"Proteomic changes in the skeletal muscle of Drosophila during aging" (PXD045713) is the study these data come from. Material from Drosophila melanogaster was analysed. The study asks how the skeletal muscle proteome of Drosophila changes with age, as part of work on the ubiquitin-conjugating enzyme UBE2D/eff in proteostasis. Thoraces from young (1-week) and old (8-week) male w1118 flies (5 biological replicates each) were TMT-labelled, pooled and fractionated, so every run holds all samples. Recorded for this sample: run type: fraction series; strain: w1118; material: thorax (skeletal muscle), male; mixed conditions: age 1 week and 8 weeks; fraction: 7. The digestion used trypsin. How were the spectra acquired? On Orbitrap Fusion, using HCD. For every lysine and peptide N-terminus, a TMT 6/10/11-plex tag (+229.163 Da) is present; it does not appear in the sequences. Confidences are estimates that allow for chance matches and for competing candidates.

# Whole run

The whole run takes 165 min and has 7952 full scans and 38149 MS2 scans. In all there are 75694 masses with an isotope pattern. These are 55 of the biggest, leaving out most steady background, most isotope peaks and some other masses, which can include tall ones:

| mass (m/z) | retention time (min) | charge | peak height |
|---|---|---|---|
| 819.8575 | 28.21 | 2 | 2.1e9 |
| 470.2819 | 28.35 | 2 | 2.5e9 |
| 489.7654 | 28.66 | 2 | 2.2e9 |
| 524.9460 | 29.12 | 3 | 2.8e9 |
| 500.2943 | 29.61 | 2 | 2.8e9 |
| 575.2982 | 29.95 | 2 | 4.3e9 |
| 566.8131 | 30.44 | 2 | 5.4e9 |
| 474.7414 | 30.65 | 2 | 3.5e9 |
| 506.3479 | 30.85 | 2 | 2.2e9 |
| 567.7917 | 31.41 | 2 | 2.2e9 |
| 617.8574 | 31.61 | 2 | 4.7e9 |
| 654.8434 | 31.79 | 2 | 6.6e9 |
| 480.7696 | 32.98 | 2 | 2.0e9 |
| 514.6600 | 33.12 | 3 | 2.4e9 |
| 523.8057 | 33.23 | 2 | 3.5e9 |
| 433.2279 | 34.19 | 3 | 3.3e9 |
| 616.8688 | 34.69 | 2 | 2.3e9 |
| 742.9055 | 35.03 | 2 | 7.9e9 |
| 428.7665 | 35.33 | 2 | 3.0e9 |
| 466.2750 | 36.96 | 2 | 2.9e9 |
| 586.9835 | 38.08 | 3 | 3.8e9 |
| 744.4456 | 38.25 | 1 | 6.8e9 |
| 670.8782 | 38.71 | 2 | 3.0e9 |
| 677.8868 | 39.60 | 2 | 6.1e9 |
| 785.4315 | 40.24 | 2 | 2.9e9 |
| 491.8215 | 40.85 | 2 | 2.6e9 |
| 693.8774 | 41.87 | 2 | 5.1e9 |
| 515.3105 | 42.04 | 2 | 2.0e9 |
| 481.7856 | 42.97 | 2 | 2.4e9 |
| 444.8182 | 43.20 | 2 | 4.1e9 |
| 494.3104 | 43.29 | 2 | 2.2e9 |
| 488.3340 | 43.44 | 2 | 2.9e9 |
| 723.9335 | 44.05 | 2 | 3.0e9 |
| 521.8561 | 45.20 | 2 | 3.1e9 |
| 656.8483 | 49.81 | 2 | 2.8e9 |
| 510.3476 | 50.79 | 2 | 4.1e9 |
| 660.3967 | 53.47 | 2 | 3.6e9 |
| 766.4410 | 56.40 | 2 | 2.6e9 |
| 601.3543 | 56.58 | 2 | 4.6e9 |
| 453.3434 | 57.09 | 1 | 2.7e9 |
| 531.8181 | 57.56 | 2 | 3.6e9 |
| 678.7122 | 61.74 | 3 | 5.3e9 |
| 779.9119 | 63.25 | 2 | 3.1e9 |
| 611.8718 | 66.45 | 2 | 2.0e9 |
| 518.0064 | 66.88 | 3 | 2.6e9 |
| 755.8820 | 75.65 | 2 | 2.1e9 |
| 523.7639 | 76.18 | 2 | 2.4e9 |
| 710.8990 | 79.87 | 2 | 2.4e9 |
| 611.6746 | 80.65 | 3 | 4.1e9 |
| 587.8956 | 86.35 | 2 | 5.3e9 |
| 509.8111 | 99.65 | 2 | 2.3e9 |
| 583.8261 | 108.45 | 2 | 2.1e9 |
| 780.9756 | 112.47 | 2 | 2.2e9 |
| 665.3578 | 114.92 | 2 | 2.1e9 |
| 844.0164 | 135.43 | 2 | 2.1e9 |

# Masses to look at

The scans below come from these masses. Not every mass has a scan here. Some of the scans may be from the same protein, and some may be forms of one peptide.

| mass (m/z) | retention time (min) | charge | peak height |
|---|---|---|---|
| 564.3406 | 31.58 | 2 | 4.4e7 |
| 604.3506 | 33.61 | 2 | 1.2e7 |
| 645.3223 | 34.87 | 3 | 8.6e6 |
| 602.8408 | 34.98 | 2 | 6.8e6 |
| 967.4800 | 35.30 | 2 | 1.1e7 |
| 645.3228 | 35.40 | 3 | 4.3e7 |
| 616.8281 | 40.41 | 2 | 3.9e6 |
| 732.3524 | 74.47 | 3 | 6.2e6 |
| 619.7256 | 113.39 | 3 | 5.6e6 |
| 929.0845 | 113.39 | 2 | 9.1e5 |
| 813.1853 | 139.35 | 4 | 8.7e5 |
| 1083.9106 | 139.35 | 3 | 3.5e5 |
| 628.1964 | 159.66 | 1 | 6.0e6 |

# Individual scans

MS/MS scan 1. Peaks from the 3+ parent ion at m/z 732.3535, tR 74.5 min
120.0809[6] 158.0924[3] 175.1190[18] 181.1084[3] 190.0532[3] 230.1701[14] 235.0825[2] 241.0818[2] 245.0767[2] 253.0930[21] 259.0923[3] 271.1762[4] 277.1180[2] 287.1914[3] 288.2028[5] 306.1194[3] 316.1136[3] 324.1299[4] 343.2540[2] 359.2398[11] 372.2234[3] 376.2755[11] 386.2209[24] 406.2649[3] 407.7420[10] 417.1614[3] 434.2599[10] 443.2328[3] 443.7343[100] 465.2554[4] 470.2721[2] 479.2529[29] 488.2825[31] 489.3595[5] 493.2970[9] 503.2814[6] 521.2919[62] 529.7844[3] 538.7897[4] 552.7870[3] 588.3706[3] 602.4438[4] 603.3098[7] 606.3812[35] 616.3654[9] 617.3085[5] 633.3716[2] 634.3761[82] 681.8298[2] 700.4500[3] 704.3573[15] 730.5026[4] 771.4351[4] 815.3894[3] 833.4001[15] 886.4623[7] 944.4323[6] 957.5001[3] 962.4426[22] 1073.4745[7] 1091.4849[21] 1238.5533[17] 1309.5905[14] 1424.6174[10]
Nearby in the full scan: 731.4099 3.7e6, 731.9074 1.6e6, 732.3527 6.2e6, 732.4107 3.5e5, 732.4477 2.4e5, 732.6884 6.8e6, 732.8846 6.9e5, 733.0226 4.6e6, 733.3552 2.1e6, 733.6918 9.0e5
Peak annotations: y1 +R (175.1190) | y2 +I (288.2028) | y3 +A (359.2398) | y4 +E (488.2825) | y5 +D (603.3098) | y6 +T (704.3573) | y7 +E (833.4001) | y8 +E (962.4426) | y9 +E (1091.4849) | y10 +F (1238.5533) | y11 +A (1309.5905) | y12 +D (1424.6174) | b1 +G (287.1914) | b2 +F (434.2599) | b3 +S (521.2919) | b4 +I (634.3761) | b5 +H (771.4351) | b5++ (386.2209) | b6 +D (886.4623) | b6++ (443.7343) | b7 +A (957.5001) | b7++ (479.2529) | b8++ +F (552.7870) | b9++ +E (617.3085) | b10++ +E (681.8298) | y1-NH3 (158.0924) | y2-NH3 (271.1762) | y4-H2O (470.2721) | y7-H2O (815.3894) | y8-H2O (944.4323) | y9-H2O (1073.4745) | b3-H2O (503.2814) | b4-H2O (616.3654) | a2 (406.2649) | a3 (493.2970) | a4 (606.3812) | internal EE-H2O (241.0818) | internal DE (245.0767) | internal HD (253.0930) | internal EE (259.0923) | internal FE (277.1180) | internal DEA (316.1136) | internal HDA (324.1299) | internal TDEA (417.1614) | imm(F) (120.0809) | tag ion (230.1701)
First choice: GFSIHDAFEEETDEAIR (99%)
Protein: RH22148p (Dmel\CG12025, Q9W073)

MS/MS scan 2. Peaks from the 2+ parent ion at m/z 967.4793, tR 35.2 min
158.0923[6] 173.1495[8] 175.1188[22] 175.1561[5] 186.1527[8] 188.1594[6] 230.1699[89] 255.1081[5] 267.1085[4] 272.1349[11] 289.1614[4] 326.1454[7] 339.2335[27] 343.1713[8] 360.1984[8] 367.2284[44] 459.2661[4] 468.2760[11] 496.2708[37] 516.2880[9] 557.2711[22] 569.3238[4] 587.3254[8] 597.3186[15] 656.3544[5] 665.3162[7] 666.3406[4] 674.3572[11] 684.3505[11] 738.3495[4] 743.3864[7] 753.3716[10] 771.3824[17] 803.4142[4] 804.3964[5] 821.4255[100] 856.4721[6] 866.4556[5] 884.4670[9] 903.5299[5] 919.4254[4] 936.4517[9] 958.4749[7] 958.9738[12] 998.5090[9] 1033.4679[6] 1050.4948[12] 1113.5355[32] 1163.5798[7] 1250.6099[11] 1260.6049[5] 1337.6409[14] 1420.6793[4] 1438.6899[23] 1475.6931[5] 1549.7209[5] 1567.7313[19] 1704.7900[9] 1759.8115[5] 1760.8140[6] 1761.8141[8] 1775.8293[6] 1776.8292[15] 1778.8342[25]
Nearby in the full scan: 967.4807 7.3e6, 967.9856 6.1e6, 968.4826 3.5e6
Peak annotations: y1 +R (175.1188) | y2 +N (289.1614) | y3 +A (360.1984) | y4 +V (459.2661) | y5 +G (516.2880) | y6 +A (587.3254) | y7 +S (674.3572) | y8 +F (821.4255) | y9 +D (936.4517) | y10 +N (1050.4948) | y11 +I (1163.5798) | y12 +S (1250.6099) | y13 +S (1337.6409) | y14 +T (1438.6899) | y15 +E (1567.7313) | b1 +H (367.2284) | b2 +E (496.2708) | b3 +T (597.3186) | b4 +S (684.3505) | b5 +S (771.3824) | b6 +I (884.4670) | b7 +N (998.5090) | b8 +D (1113.5355) | b8++ (557.2711) | b9 +F (1260.6049) | b12 +SAG (1475.6931) | b12++ (738.3495) | y1-NH3 (158.0923) | y2-NH3 (272.1349) | y3-NH3 (343.1713) | y8-H2O (803.4142) | y8-NH3 (804.3964) | y9-NH3 (919.4254) | y10-NH3 (1033.4679) | y14-H2O (1420.6793) | y15-H2O (1549.7209) | b4-H2O (666.3406) | b5-H2O (753.3716) | b6-H2O (866.4556) | b10-H2O++ (665.3162) | a1 (339.2335) | a2 (468.2760) | a3 (569.3238) | a4 (656.3544) | a5 (743.3864) | a6 (856.4721) | precursor-H2O++ (958.4749) | precursor-NH3++ (958.9738) | tag ion (230.1699)
First choice: HETSSINDFSAGVANR (99%)
Protein: Glutamine synthetase 2 cytoplasmic (Gs2, P20478)

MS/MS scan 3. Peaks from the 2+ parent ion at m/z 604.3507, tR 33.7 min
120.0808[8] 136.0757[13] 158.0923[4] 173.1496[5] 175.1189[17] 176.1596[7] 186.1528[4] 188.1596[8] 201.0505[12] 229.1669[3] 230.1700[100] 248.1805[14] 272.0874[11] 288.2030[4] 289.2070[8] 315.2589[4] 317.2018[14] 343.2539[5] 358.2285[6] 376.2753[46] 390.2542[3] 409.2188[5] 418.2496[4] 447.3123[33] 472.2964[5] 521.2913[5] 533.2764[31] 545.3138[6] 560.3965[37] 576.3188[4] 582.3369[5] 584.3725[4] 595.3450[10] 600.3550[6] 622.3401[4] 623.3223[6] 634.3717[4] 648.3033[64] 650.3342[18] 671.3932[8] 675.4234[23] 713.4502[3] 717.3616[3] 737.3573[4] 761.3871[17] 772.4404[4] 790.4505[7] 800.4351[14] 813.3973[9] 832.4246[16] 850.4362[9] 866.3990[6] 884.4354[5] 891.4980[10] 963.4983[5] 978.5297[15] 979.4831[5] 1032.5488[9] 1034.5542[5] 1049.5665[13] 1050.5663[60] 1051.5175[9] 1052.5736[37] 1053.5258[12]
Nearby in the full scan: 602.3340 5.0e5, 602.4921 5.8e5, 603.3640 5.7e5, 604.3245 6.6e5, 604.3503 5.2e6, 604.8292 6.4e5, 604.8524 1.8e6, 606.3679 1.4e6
Peak annotations: y1 +K (376.2753) | y2 +A (447.3123) | y3 +L (560.3965) | y4 +D (675.4234) | y5 +D (790.4505) | y6 +T (891.4980) | b1 +S (317.2018) | b2 +T (418.2496) | b3 +D (533.2764) | b4 +D (648.3033) | b5 +L (761.3871) | b6 +A (832.4246) | y5-H2O (772.4404) | a1 (289.2070) | a2 (390.2542) | precursor-H2O++ (595.3450) | tag ion (230.1700)
First choice: STDDLAK (99%)
Protein: Sarcomere length short, isoform B (sals, Q9VGN4)

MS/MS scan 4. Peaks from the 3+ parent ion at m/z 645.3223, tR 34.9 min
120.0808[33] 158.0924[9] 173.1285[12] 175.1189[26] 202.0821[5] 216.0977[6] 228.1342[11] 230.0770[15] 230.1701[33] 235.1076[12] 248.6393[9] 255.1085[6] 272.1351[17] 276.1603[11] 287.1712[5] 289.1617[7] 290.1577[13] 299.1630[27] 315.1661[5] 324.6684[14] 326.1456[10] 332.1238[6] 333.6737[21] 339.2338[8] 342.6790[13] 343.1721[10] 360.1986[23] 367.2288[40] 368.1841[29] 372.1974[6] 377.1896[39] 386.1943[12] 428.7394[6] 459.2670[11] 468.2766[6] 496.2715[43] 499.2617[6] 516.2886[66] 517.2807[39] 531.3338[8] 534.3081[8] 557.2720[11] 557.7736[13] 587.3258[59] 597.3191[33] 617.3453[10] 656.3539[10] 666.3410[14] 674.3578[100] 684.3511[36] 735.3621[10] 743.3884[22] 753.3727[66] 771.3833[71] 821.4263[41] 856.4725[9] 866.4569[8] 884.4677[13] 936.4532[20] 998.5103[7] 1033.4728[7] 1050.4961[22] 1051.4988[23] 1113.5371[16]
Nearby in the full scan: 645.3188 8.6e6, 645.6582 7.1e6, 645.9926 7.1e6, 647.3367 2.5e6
The same neutral mass as scan 2, at another charge and at about the same time. The peaks in common include scan 2's y3, y4, y5, y6, y7, y8, y9 and y10.
Peak annotations: y1 +R (175.1189) | y2 +N (289.1617) | y3 +A (360.1986) | y4 +V (459.2670) | y5 +G (516.2886) | y6 +A (587.3258) | y7 +S (674.3578) | y8 +F (821.4263) | y9 +D (936.4532) | y10 +N (1050.4961) | b1 +H (367.2288) | b2 +E (496.2715) | b2++ (248.6393) | b3 +T (597.3191) | b3++ (299.1630) | b4 +S (684.3511) | b4++ (342.6790) | b5 +S (771.3833) | b5++ (386.1943) | b6 +I (884.4677) | b7 +N (998.5103) | b8 +D (1113.5371) | b8++ (557.2720) | y1-NH3 (158.0924) | y2-NH3 (272.1351) | y3-NH3 (343.1721) | y5-NH3 (499.2617) | y10-NH3 (1033.4728) | b3-H2O++ (290.1577) | b4-H2O (666.3410) | b4-H2O++ (333.6737) | b5-H2O (753.3727) | b5-H2O++ (377.1896) | b6-H2O (866.4569) | a1 (339.2338) | a2 (468.2766) | a4 (656.3539) | a5 (743.3884) | a6 (856.4725) | internal ND-CO (202.0821) | internal SAG (216.0977) | internal IN (228.1342) | internal ND (230.0770) | internal FS (235.1076) | internal SIN (315.1661) | imm(F) (120.0808) | tag ion (230.1701) | b8++ iso1 (557.7736) | y10 iso1 (1051.4988)
First choice: HETSSINDFSAGVANR (99%)
Protein: Glutamine synthetase 2 cytoplasmic (Gs2, P20478)

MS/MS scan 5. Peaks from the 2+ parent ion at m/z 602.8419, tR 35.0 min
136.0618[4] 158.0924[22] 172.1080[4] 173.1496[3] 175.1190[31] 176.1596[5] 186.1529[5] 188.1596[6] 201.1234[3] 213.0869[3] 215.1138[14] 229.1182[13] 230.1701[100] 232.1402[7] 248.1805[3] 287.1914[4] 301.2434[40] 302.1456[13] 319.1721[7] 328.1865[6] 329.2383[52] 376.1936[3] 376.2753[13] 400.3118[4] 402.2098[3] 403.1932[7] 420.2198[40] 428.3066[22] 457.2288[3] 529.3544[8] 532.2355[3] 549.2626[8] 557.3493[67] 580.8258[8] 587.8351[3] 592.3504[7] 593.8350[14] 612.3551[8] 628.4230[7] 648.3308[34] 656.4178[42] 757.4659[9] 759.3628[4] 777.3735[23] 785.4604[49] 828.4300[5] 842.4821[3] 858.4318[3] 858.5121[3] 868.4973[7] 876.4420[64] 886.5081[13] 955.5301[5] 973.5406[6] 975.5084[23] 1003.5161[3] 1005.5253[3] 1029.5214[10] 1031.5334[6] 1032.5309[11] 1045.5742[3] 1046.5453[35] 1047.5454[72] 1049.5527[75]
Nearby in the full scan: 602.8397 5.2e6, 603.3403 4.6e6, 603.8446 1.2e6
Peak annotations: y1 +R (175.1190) | y2 +G (232.1402) | y3 +S (319.1721) | y4 +T (420.2198) | y5 +E (549.2626) | y6 +V (648.3308) | y7 +E (777.3735) | y8 +V (876.4420) | b1 +V (329.2383) | b2 +V (428.3066) | b3 +E (557.3493) | b4 +V (656.4178) | b5 +E (785.4604) | b6 +T (886.5081) | b7 +S (973.5406) | y1-NH3 (158.0924) | y2-NH3 (215.1138) | y3-NH3 (302.1456) | y4-H2O (402.2098) | y4-NH3 (403.1932) | y5-NH3 (532.2355) | y7-H2O (759.3628) | y8-H2O (858.4318) | b6-H2O (868.4973) | b7-H2O (955.5301) | a1 (301.2434) | a2 (400.3118) | a3 (529.3544) | a4 (628.4230) | a5 (757.4659) | a6 (858.5121) | precursor-H2O++ (593.8350) | internal VE-CO (201.1234) | internal VE (229.1182) | internal VEV (328.1865) | internal VEVE (457.2288) | tag ion (230.1701)
First choice: VVEVETSGR (99%)
Protein: Dihydroxyacetone phosphate acyltransferase (Gnpat, A0A0B4KHK0)

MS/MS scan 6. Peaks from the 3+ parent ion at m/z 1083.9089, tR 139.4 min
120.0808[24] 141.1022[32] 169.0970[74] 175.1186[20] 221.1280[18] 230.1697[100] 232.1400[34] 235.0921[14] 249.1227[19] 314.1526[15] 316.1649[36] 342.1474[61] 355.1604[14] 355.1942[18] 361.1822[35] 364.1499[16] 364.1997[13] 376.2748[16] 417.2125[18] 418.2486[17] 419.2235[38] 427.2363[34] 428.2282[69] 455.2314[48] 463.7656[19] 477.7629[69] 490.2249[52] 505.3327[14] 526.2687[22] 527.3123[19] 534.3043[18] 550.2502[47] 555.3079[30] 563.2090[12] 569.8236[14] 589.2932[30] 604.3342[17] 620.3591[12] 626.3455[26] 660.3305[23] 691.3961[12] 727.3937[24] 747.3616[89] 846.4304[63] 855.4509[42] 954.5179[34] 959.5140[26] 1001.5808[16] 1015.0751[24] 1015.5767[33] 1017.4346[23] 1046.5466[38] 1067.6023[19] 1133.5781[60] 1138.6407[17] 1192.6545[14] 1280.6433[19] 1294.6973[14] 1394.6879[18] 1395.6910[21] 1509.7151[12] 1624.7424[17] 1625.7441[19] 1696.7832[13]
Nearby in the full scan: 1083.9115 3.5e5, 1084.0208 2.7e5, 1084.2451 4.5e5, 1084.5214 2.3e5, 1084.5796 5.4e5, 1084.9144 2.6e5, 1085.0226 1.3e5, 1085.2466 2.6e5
Peak annotations: y2 +TD (235.0921) | y5 +PAF (550.2502) | b2 +TS (418.2486) | b3 +H (555.3079) | b4 +A (626.3455) | b5 +T (727.3937) | b5++ (364.1997) | b6 +Q (855.4509) | b6++ (428.2282) | b7 +V (954.5179) | b7++ (477.7629) | b8 +L (1067.6023) | b8++ (534.3043) | b9 +A (1138.6407) | b9++ (569.8236) | b15++ (1015.0751) | y3-H2O (364.1499) | b5-H2O++ (355.1942) | b6-H2O++ (419.2235) | b10-H2O++ (604.3342) | a3 (527.3123) | internal PAF (316.1649) | internal PEQ (355.1604) | internal PAFT (417.2125) | internal DFK (620.3591) | internal ADFK (691.3961) | imm(F) (120.0808) | tag ion (230.1697) | b15++ iso1 (1015.5767)
First choice: TSHATQVLASLADFKPEQFGLPAFTD (90%)
Protein: Probable pseudouridine-5'-phosphatase (Gs1l, Q94529)

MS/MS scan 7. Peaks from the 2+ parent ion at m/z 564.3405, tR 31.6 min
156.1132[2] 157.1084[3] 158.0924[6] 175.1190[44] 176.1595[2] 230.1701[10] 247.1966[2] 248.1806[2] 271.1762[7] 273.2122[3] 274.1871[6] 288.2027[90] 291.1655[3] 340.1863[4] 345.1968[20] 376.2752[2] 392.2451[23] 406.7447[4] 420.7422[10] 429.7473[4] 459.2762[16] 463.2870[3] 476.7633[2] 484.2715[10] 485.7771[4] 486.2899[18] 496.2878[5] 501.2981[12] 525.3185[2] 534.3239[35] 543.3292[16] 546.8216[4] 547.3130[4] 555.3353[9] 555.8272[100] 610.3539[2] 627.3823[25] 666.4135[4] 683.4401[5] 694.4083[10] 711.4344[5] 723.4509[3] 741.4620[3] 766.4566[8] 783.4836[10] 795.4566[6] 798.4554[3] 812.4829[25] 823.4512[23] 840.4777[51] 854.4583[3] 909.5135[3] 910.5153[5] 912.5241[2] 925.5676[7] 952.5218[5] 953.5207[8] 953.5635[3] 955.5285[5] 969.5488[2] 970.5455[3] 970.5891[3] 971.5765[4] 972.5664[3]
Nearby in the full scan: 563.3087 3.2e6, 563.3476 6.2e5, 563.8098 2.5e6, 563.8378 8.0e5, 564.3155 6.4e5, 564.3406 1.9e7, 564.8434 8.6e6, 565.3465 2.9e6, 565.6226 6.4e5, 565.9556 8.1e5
Peak annotations: y1 +R (175.1190) | y2 +I (288.2027) | y5 +PLE (627.3823) | y6 +R (783.4836) | y6++ (392.2451) | b1 +D (345.1968) | b2 +R (501.2981) | b4 +PL (711.4344) | b5 +E (840.4777) | b5++ (420.7422) | b6 +I (953.5635) | y1-H2O (157.1084) | y1-NH3 (158.0924) | y2-NH3 (271.1762) | y5-NH3 (610.3539) | y6-NH3 (766.4566) | b2-NH3 (484.2715) | b4-NH3 (694.4083) | b5-NH3 (823.4512) | a4 (683.4401) | a5 (812.4829) | a6 (925.5676) | precursor-H2O++ (555.3353) | precursor-NH3++ (555.8272) | internal PLE (340.1863) | internal RPLE (496.2878) | tag ion (230.1701)
First choice: DRPLEIR (95%)
Protein: Heat shock protein 75 kDa, mitochondrial (Trap1, A1Z6L9)

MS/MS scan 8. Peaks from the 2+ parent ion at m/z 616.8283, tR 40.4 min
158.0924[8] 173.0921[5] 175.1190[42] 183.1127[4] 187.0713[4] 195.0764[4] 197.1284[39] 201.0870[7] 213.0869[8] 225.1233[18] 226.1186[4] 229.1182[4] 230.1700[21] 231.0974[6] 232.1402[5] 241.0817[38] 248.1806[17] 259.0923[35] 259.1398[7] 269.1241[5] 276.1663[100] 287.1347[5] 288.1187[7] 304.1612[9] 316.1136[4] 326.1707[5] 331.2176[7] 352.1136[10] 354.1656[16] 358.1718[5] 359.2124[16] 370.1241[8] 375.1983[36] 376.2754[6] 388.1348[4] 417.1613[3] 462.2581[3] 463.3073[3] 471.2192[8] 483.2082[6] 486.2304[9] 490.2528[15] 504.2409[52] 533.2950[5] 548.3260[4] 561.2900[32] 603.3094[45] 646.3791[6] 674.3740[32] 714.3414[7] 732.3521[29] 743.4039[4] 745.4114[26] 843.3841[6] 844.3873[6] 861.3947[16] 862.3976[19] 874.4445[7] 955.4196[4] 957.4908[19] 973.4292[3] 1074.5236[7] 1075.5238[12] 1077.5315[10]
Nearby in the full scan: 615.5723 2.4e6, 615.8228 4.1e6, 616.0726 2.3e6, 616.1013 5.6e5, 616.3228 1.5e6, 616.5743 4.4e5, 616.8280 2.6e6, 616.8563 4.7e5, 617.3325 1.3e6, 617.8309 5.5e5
Peak annotations: y1 +R (175.1190) | y2 +T (276.1663) | y7 (743.4039) | y8 +M (874.4445) | b1 +E (359.2124) | b2 +M (490.2528) | b3 +A (561.2900) | b4 +L (674.3740) | b5 +A (745.4114) | b7 +PD (957.4908) | y1-NH3 (158.0924) | y2-NH3 (259.1398) | y4-NH3 (471.2192) | a1 (331.2176) | a2 (462.2581) | a3 (533.2950) | a4 (646.3791) | tag ion (230.1700)
First choice: EMALAPDTR (90%)
Protein: RH25769p (santa-maria-RA, C9QPI3)

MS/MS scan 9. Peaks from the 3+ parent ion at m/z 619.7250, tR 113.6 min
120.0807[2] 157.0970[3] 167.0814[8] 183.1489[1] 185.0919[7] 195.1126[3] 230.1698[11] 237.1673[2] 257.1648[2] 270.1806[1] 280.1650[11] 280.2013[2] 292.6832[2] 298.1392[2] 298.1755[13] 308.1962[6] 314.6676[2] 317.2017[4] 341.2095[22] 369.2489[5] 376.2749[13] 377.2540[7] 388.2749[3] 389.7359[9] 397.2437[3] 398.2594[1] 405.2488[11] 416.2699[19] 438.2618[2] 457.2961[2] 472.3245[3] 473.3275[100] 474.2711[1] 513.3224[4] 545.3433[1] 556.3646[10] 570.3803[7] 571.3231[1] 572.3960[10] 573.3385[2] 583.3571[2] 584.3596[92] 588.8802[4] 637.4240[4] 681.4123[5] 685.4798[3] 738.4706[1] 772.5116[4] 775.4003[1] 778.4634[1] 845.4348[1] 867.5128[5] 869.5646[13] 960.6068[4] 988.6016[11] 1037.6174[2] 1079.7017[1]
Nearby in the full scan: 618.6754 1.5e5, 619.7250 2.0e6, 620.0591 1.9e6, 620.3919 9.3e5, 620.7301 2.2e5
Peak annotations: y1 +K (376.2749) | y2 +P (473.3275) | y2++ (237.1673) | y3 +V (572.3960) | y4 +L (685.4798) | y5 +S (772.5116) | y6 +P (869.5646) | y8 +PL (1079.7017) | y9++ +P (588.8802) | b1 +S (317.2017) | b2 +V (416.2699) | b3 +P (513.3224) | b4 +A (584.3596) | b5 +P (681.4123) | b6 +P (778.4634) | b8 +PL (988.6016) | b2-H2O (398.2594) | a2 (388.2749) | a4 (556.3646) | a8 (960.6068) | internal PS-CO (157.0970) | internal PS-H2O (167.0814) | internal PS (185.0919) | internal PP (195.1126) | internal LPS-H2O (280.1650) | internal LPS (298.1755) | internal PPL (308.1962) | internal PSLV (397.2437) | internal PPPL (405.2488) | internal PAPPPL (573.3385) | tag ion (230.1698)
First choice: SVPAPPPLPSLVPK (99%)
Protein: Sarcomere length short, isoform B (sals, Q9VGN4)

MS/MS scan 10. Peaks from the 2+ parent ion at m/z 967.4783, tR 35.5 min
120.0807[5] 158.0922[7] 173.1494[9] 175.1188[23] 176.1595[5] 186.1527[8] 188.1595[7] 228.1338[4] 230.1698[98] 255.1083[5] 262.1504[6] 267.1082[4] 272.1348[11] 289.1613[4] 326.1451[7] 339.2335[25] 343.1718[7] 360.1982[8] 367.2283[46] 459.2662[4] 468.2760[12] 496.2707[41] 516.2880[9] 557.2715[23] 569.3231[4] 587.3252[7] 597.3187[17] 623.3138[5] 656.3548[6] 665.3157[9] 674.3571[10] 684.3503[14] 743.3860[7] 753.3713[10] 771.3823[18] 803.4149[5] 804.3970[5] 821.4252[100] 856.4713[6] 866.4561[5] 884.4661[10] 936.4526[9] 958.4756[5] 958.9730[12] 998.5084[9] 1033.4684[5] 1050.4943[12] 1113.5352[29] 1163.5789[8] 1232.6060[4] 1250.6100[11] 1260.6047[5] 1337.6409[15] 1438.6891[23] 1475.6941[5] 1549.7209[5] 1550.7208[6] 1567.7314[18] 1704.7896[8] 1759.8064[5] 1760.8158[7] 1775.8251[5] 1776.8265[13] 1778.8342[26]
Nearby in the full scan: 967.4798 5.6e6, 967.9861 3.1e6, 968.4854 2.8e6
Same precursor as scan 2 and at about the same time. Shared peaks include that scan's y8, y9, y10, y11, y12, y13, y14 and y15.
Peak annotations: y1 +R (175.1188) | y2 +N (289.1613) | y3 +A (360.1982) | y4 +V (459.2662) | y5 +G (516.2880) | y6 +A (587.3252) | y7 +S (674.3571) | y8 +F (821.4252) | y9 +D (936.4526) | y10 +N (1050.4943) | y11 +I (1163.5789) | y12 +S (1250.6100) | y13 +S (1337.6409) | y14 +T (1438.6891) | y15 +E (1567.7314) | b1 +H (367.2283) | b2 +E (496.2707) | b3 +T (597.3187) | b4 +S (684.3503) | b5 +S (771.3823) | b6 +I (884.4661) | b7 +N (998.5084) | b8 +D (1113.5352) | b8++ (557.2715) | b9 +F (1260.6047) | b12 +SAG (1475.6941) | y1-NH3 (158.0922) | y2-NH3 (272.1348) | y3-NH3 (343.1718) | y8-H2O (803.4149) | y8-NH3 (804.3970) | y10-NH3 (1033.4684) | y12-H2O (1232.6060) | y15-H2O (1549.7209) | b5-H2O (753.3713) | b6-H2O (866.4561) | b10-H2O++ (665.3157) | a1 (339.2335) | a2 (468.2760) | a3 (569.3231) | a4 (656.3548) | a5 (743.3860) | a6 (856.4713) | precursor-H2O++ (958.4756) | precursor-NH3++ (958.9730) | internal IN (228.1338) | imm(F) (120.0807) | tag ion (230.1698) | y15-H2O iso1 (1550.7208)
First choice: HETSSINDFSAGVANR (99%)
Protein: Glutamine synthetase 2 cytoplasmic (Gs2, P20478)

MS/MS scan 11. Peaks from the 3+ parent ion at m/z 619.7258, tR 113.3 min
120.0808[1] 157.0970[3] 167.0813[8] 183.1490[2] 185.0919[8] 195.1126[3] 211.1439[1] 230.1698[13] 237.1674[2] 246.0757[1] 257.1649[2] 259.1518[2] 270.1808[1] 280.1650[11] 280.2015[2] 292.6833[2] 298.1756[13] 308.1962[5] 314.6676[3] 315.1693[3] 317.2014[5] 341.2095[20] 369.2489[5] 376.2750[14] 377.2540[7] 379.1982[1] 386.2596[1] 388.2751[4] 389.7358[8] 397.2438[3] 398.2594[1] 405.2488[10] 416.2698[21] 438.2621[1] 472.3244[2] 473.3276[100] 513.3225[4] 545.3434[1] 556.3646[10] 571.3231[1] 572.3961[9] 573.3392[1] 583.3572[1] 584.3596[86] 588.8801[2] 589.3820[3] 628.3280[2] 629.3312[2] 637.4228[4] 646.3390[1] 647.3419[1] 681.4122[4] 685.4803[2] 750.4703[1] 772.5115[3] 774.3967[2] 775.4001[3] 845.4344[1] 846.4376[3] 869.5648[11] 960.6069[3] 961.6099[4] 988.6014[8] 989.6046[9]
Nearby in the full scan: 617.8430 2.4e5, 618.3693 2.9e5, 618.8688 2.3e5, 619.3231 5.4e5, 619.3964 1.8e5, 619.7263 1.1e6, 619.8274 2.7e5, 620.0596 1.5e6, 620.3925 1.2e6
The same precursor as scan 9 and at about the same time. Recurring here: that scan's y1, y2, y2++, y3, y4, y5, y6 and y9++.
Peak annotations: y1 +K (376.2750) | y2 +P (473.3276) | y2++ (237.1674) | y3 +V (572.3961) | y4 +L (685.4803) | y5 +S (772.5115) | y6 +P (869.5648) | y9++ +PPL (588.8801) | b1 +S (317.2014) | b2 +V (416.2698) | b3 +P (513.3225) | b4 +A (584.3596) | b5 +P (681.4122) | b8 +PPL (988.6014) | b2-H2O (398.2594) | a2 (388.2751) | a4 (556.3646) | a8 (960.6069) | internal PS-CO (157.0970) | internal PS-H2O (167.0813) | internal PL-CO (183.1490) | internal PS (185.0919) | internal PP (195.1126) | internal PL (211.1439) | internal LPS-H2O (280.1650) | internal LPS (298.1756) | internal PPL (308.1962) | internal PSLV (397.2438) | internal PPPL (405.2488) | internal PAPPPL (573.3392) | tag ion (230.1698) | b8 iso1 (989.6046)
First choice: SVPAPPPLPSLVPK (99%)
Protein: Sarcomere length short, isoform B (sals, Q9VGN4)

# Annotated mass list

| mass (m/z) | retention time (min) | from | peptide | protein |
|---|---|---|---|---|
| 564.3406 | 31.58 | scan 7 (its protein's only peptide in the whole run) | DRPLEIR | Trap1 (rests on one peptide) |
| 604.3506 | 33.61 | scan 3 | STDDLAK | sals |
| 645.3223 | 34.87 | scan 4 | HETSSINDFSAGVANR | Gs2 |
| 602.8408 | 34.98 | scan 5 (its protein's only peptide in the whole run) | VVEVETSGR | Gnpat (rests on one peptide) |
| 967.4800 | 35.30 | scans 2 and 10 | HETSSINDFSAGVANR | Gs2 |
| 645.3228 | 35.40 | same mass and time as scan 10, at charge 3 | HETSSINDFSAGVANR | Gs2 |
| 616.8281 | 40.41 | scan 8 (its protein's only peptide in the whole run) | EMALAPDTR | santa-maria-RA (rests on one peptide) |
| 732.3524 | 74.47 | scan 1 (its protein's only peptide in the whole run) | GFSIHDAFEEETDEAIR | RH22148p (Q9W073) (rests on one peptide) |
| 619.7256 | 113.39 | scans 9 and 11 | SVPAPPPLPSLVPK | sals |
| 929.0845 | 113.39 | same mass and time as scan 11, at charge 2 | SVPAPPPLPSLVPK | sals |
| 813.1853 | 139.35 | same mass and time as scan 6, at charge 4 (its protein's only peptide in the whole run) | TSHATQVLASLADFKPEQFGLPAFTD | Gs1l (rests on one peptide) |
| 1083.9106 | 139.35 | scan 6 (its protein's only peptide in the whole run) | TSHATQVLASLADFKPEQFGLPAFTD | Gs1l (rests on one peptide) |
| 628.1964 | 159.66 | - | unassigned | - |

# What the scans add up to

- Scans 3, 9 and 11: 2 peptides of Sarcomere length short, isoform B (sals, Q9VGN4). These scans cover residues 299-305 and 349-362 of its 935 residues.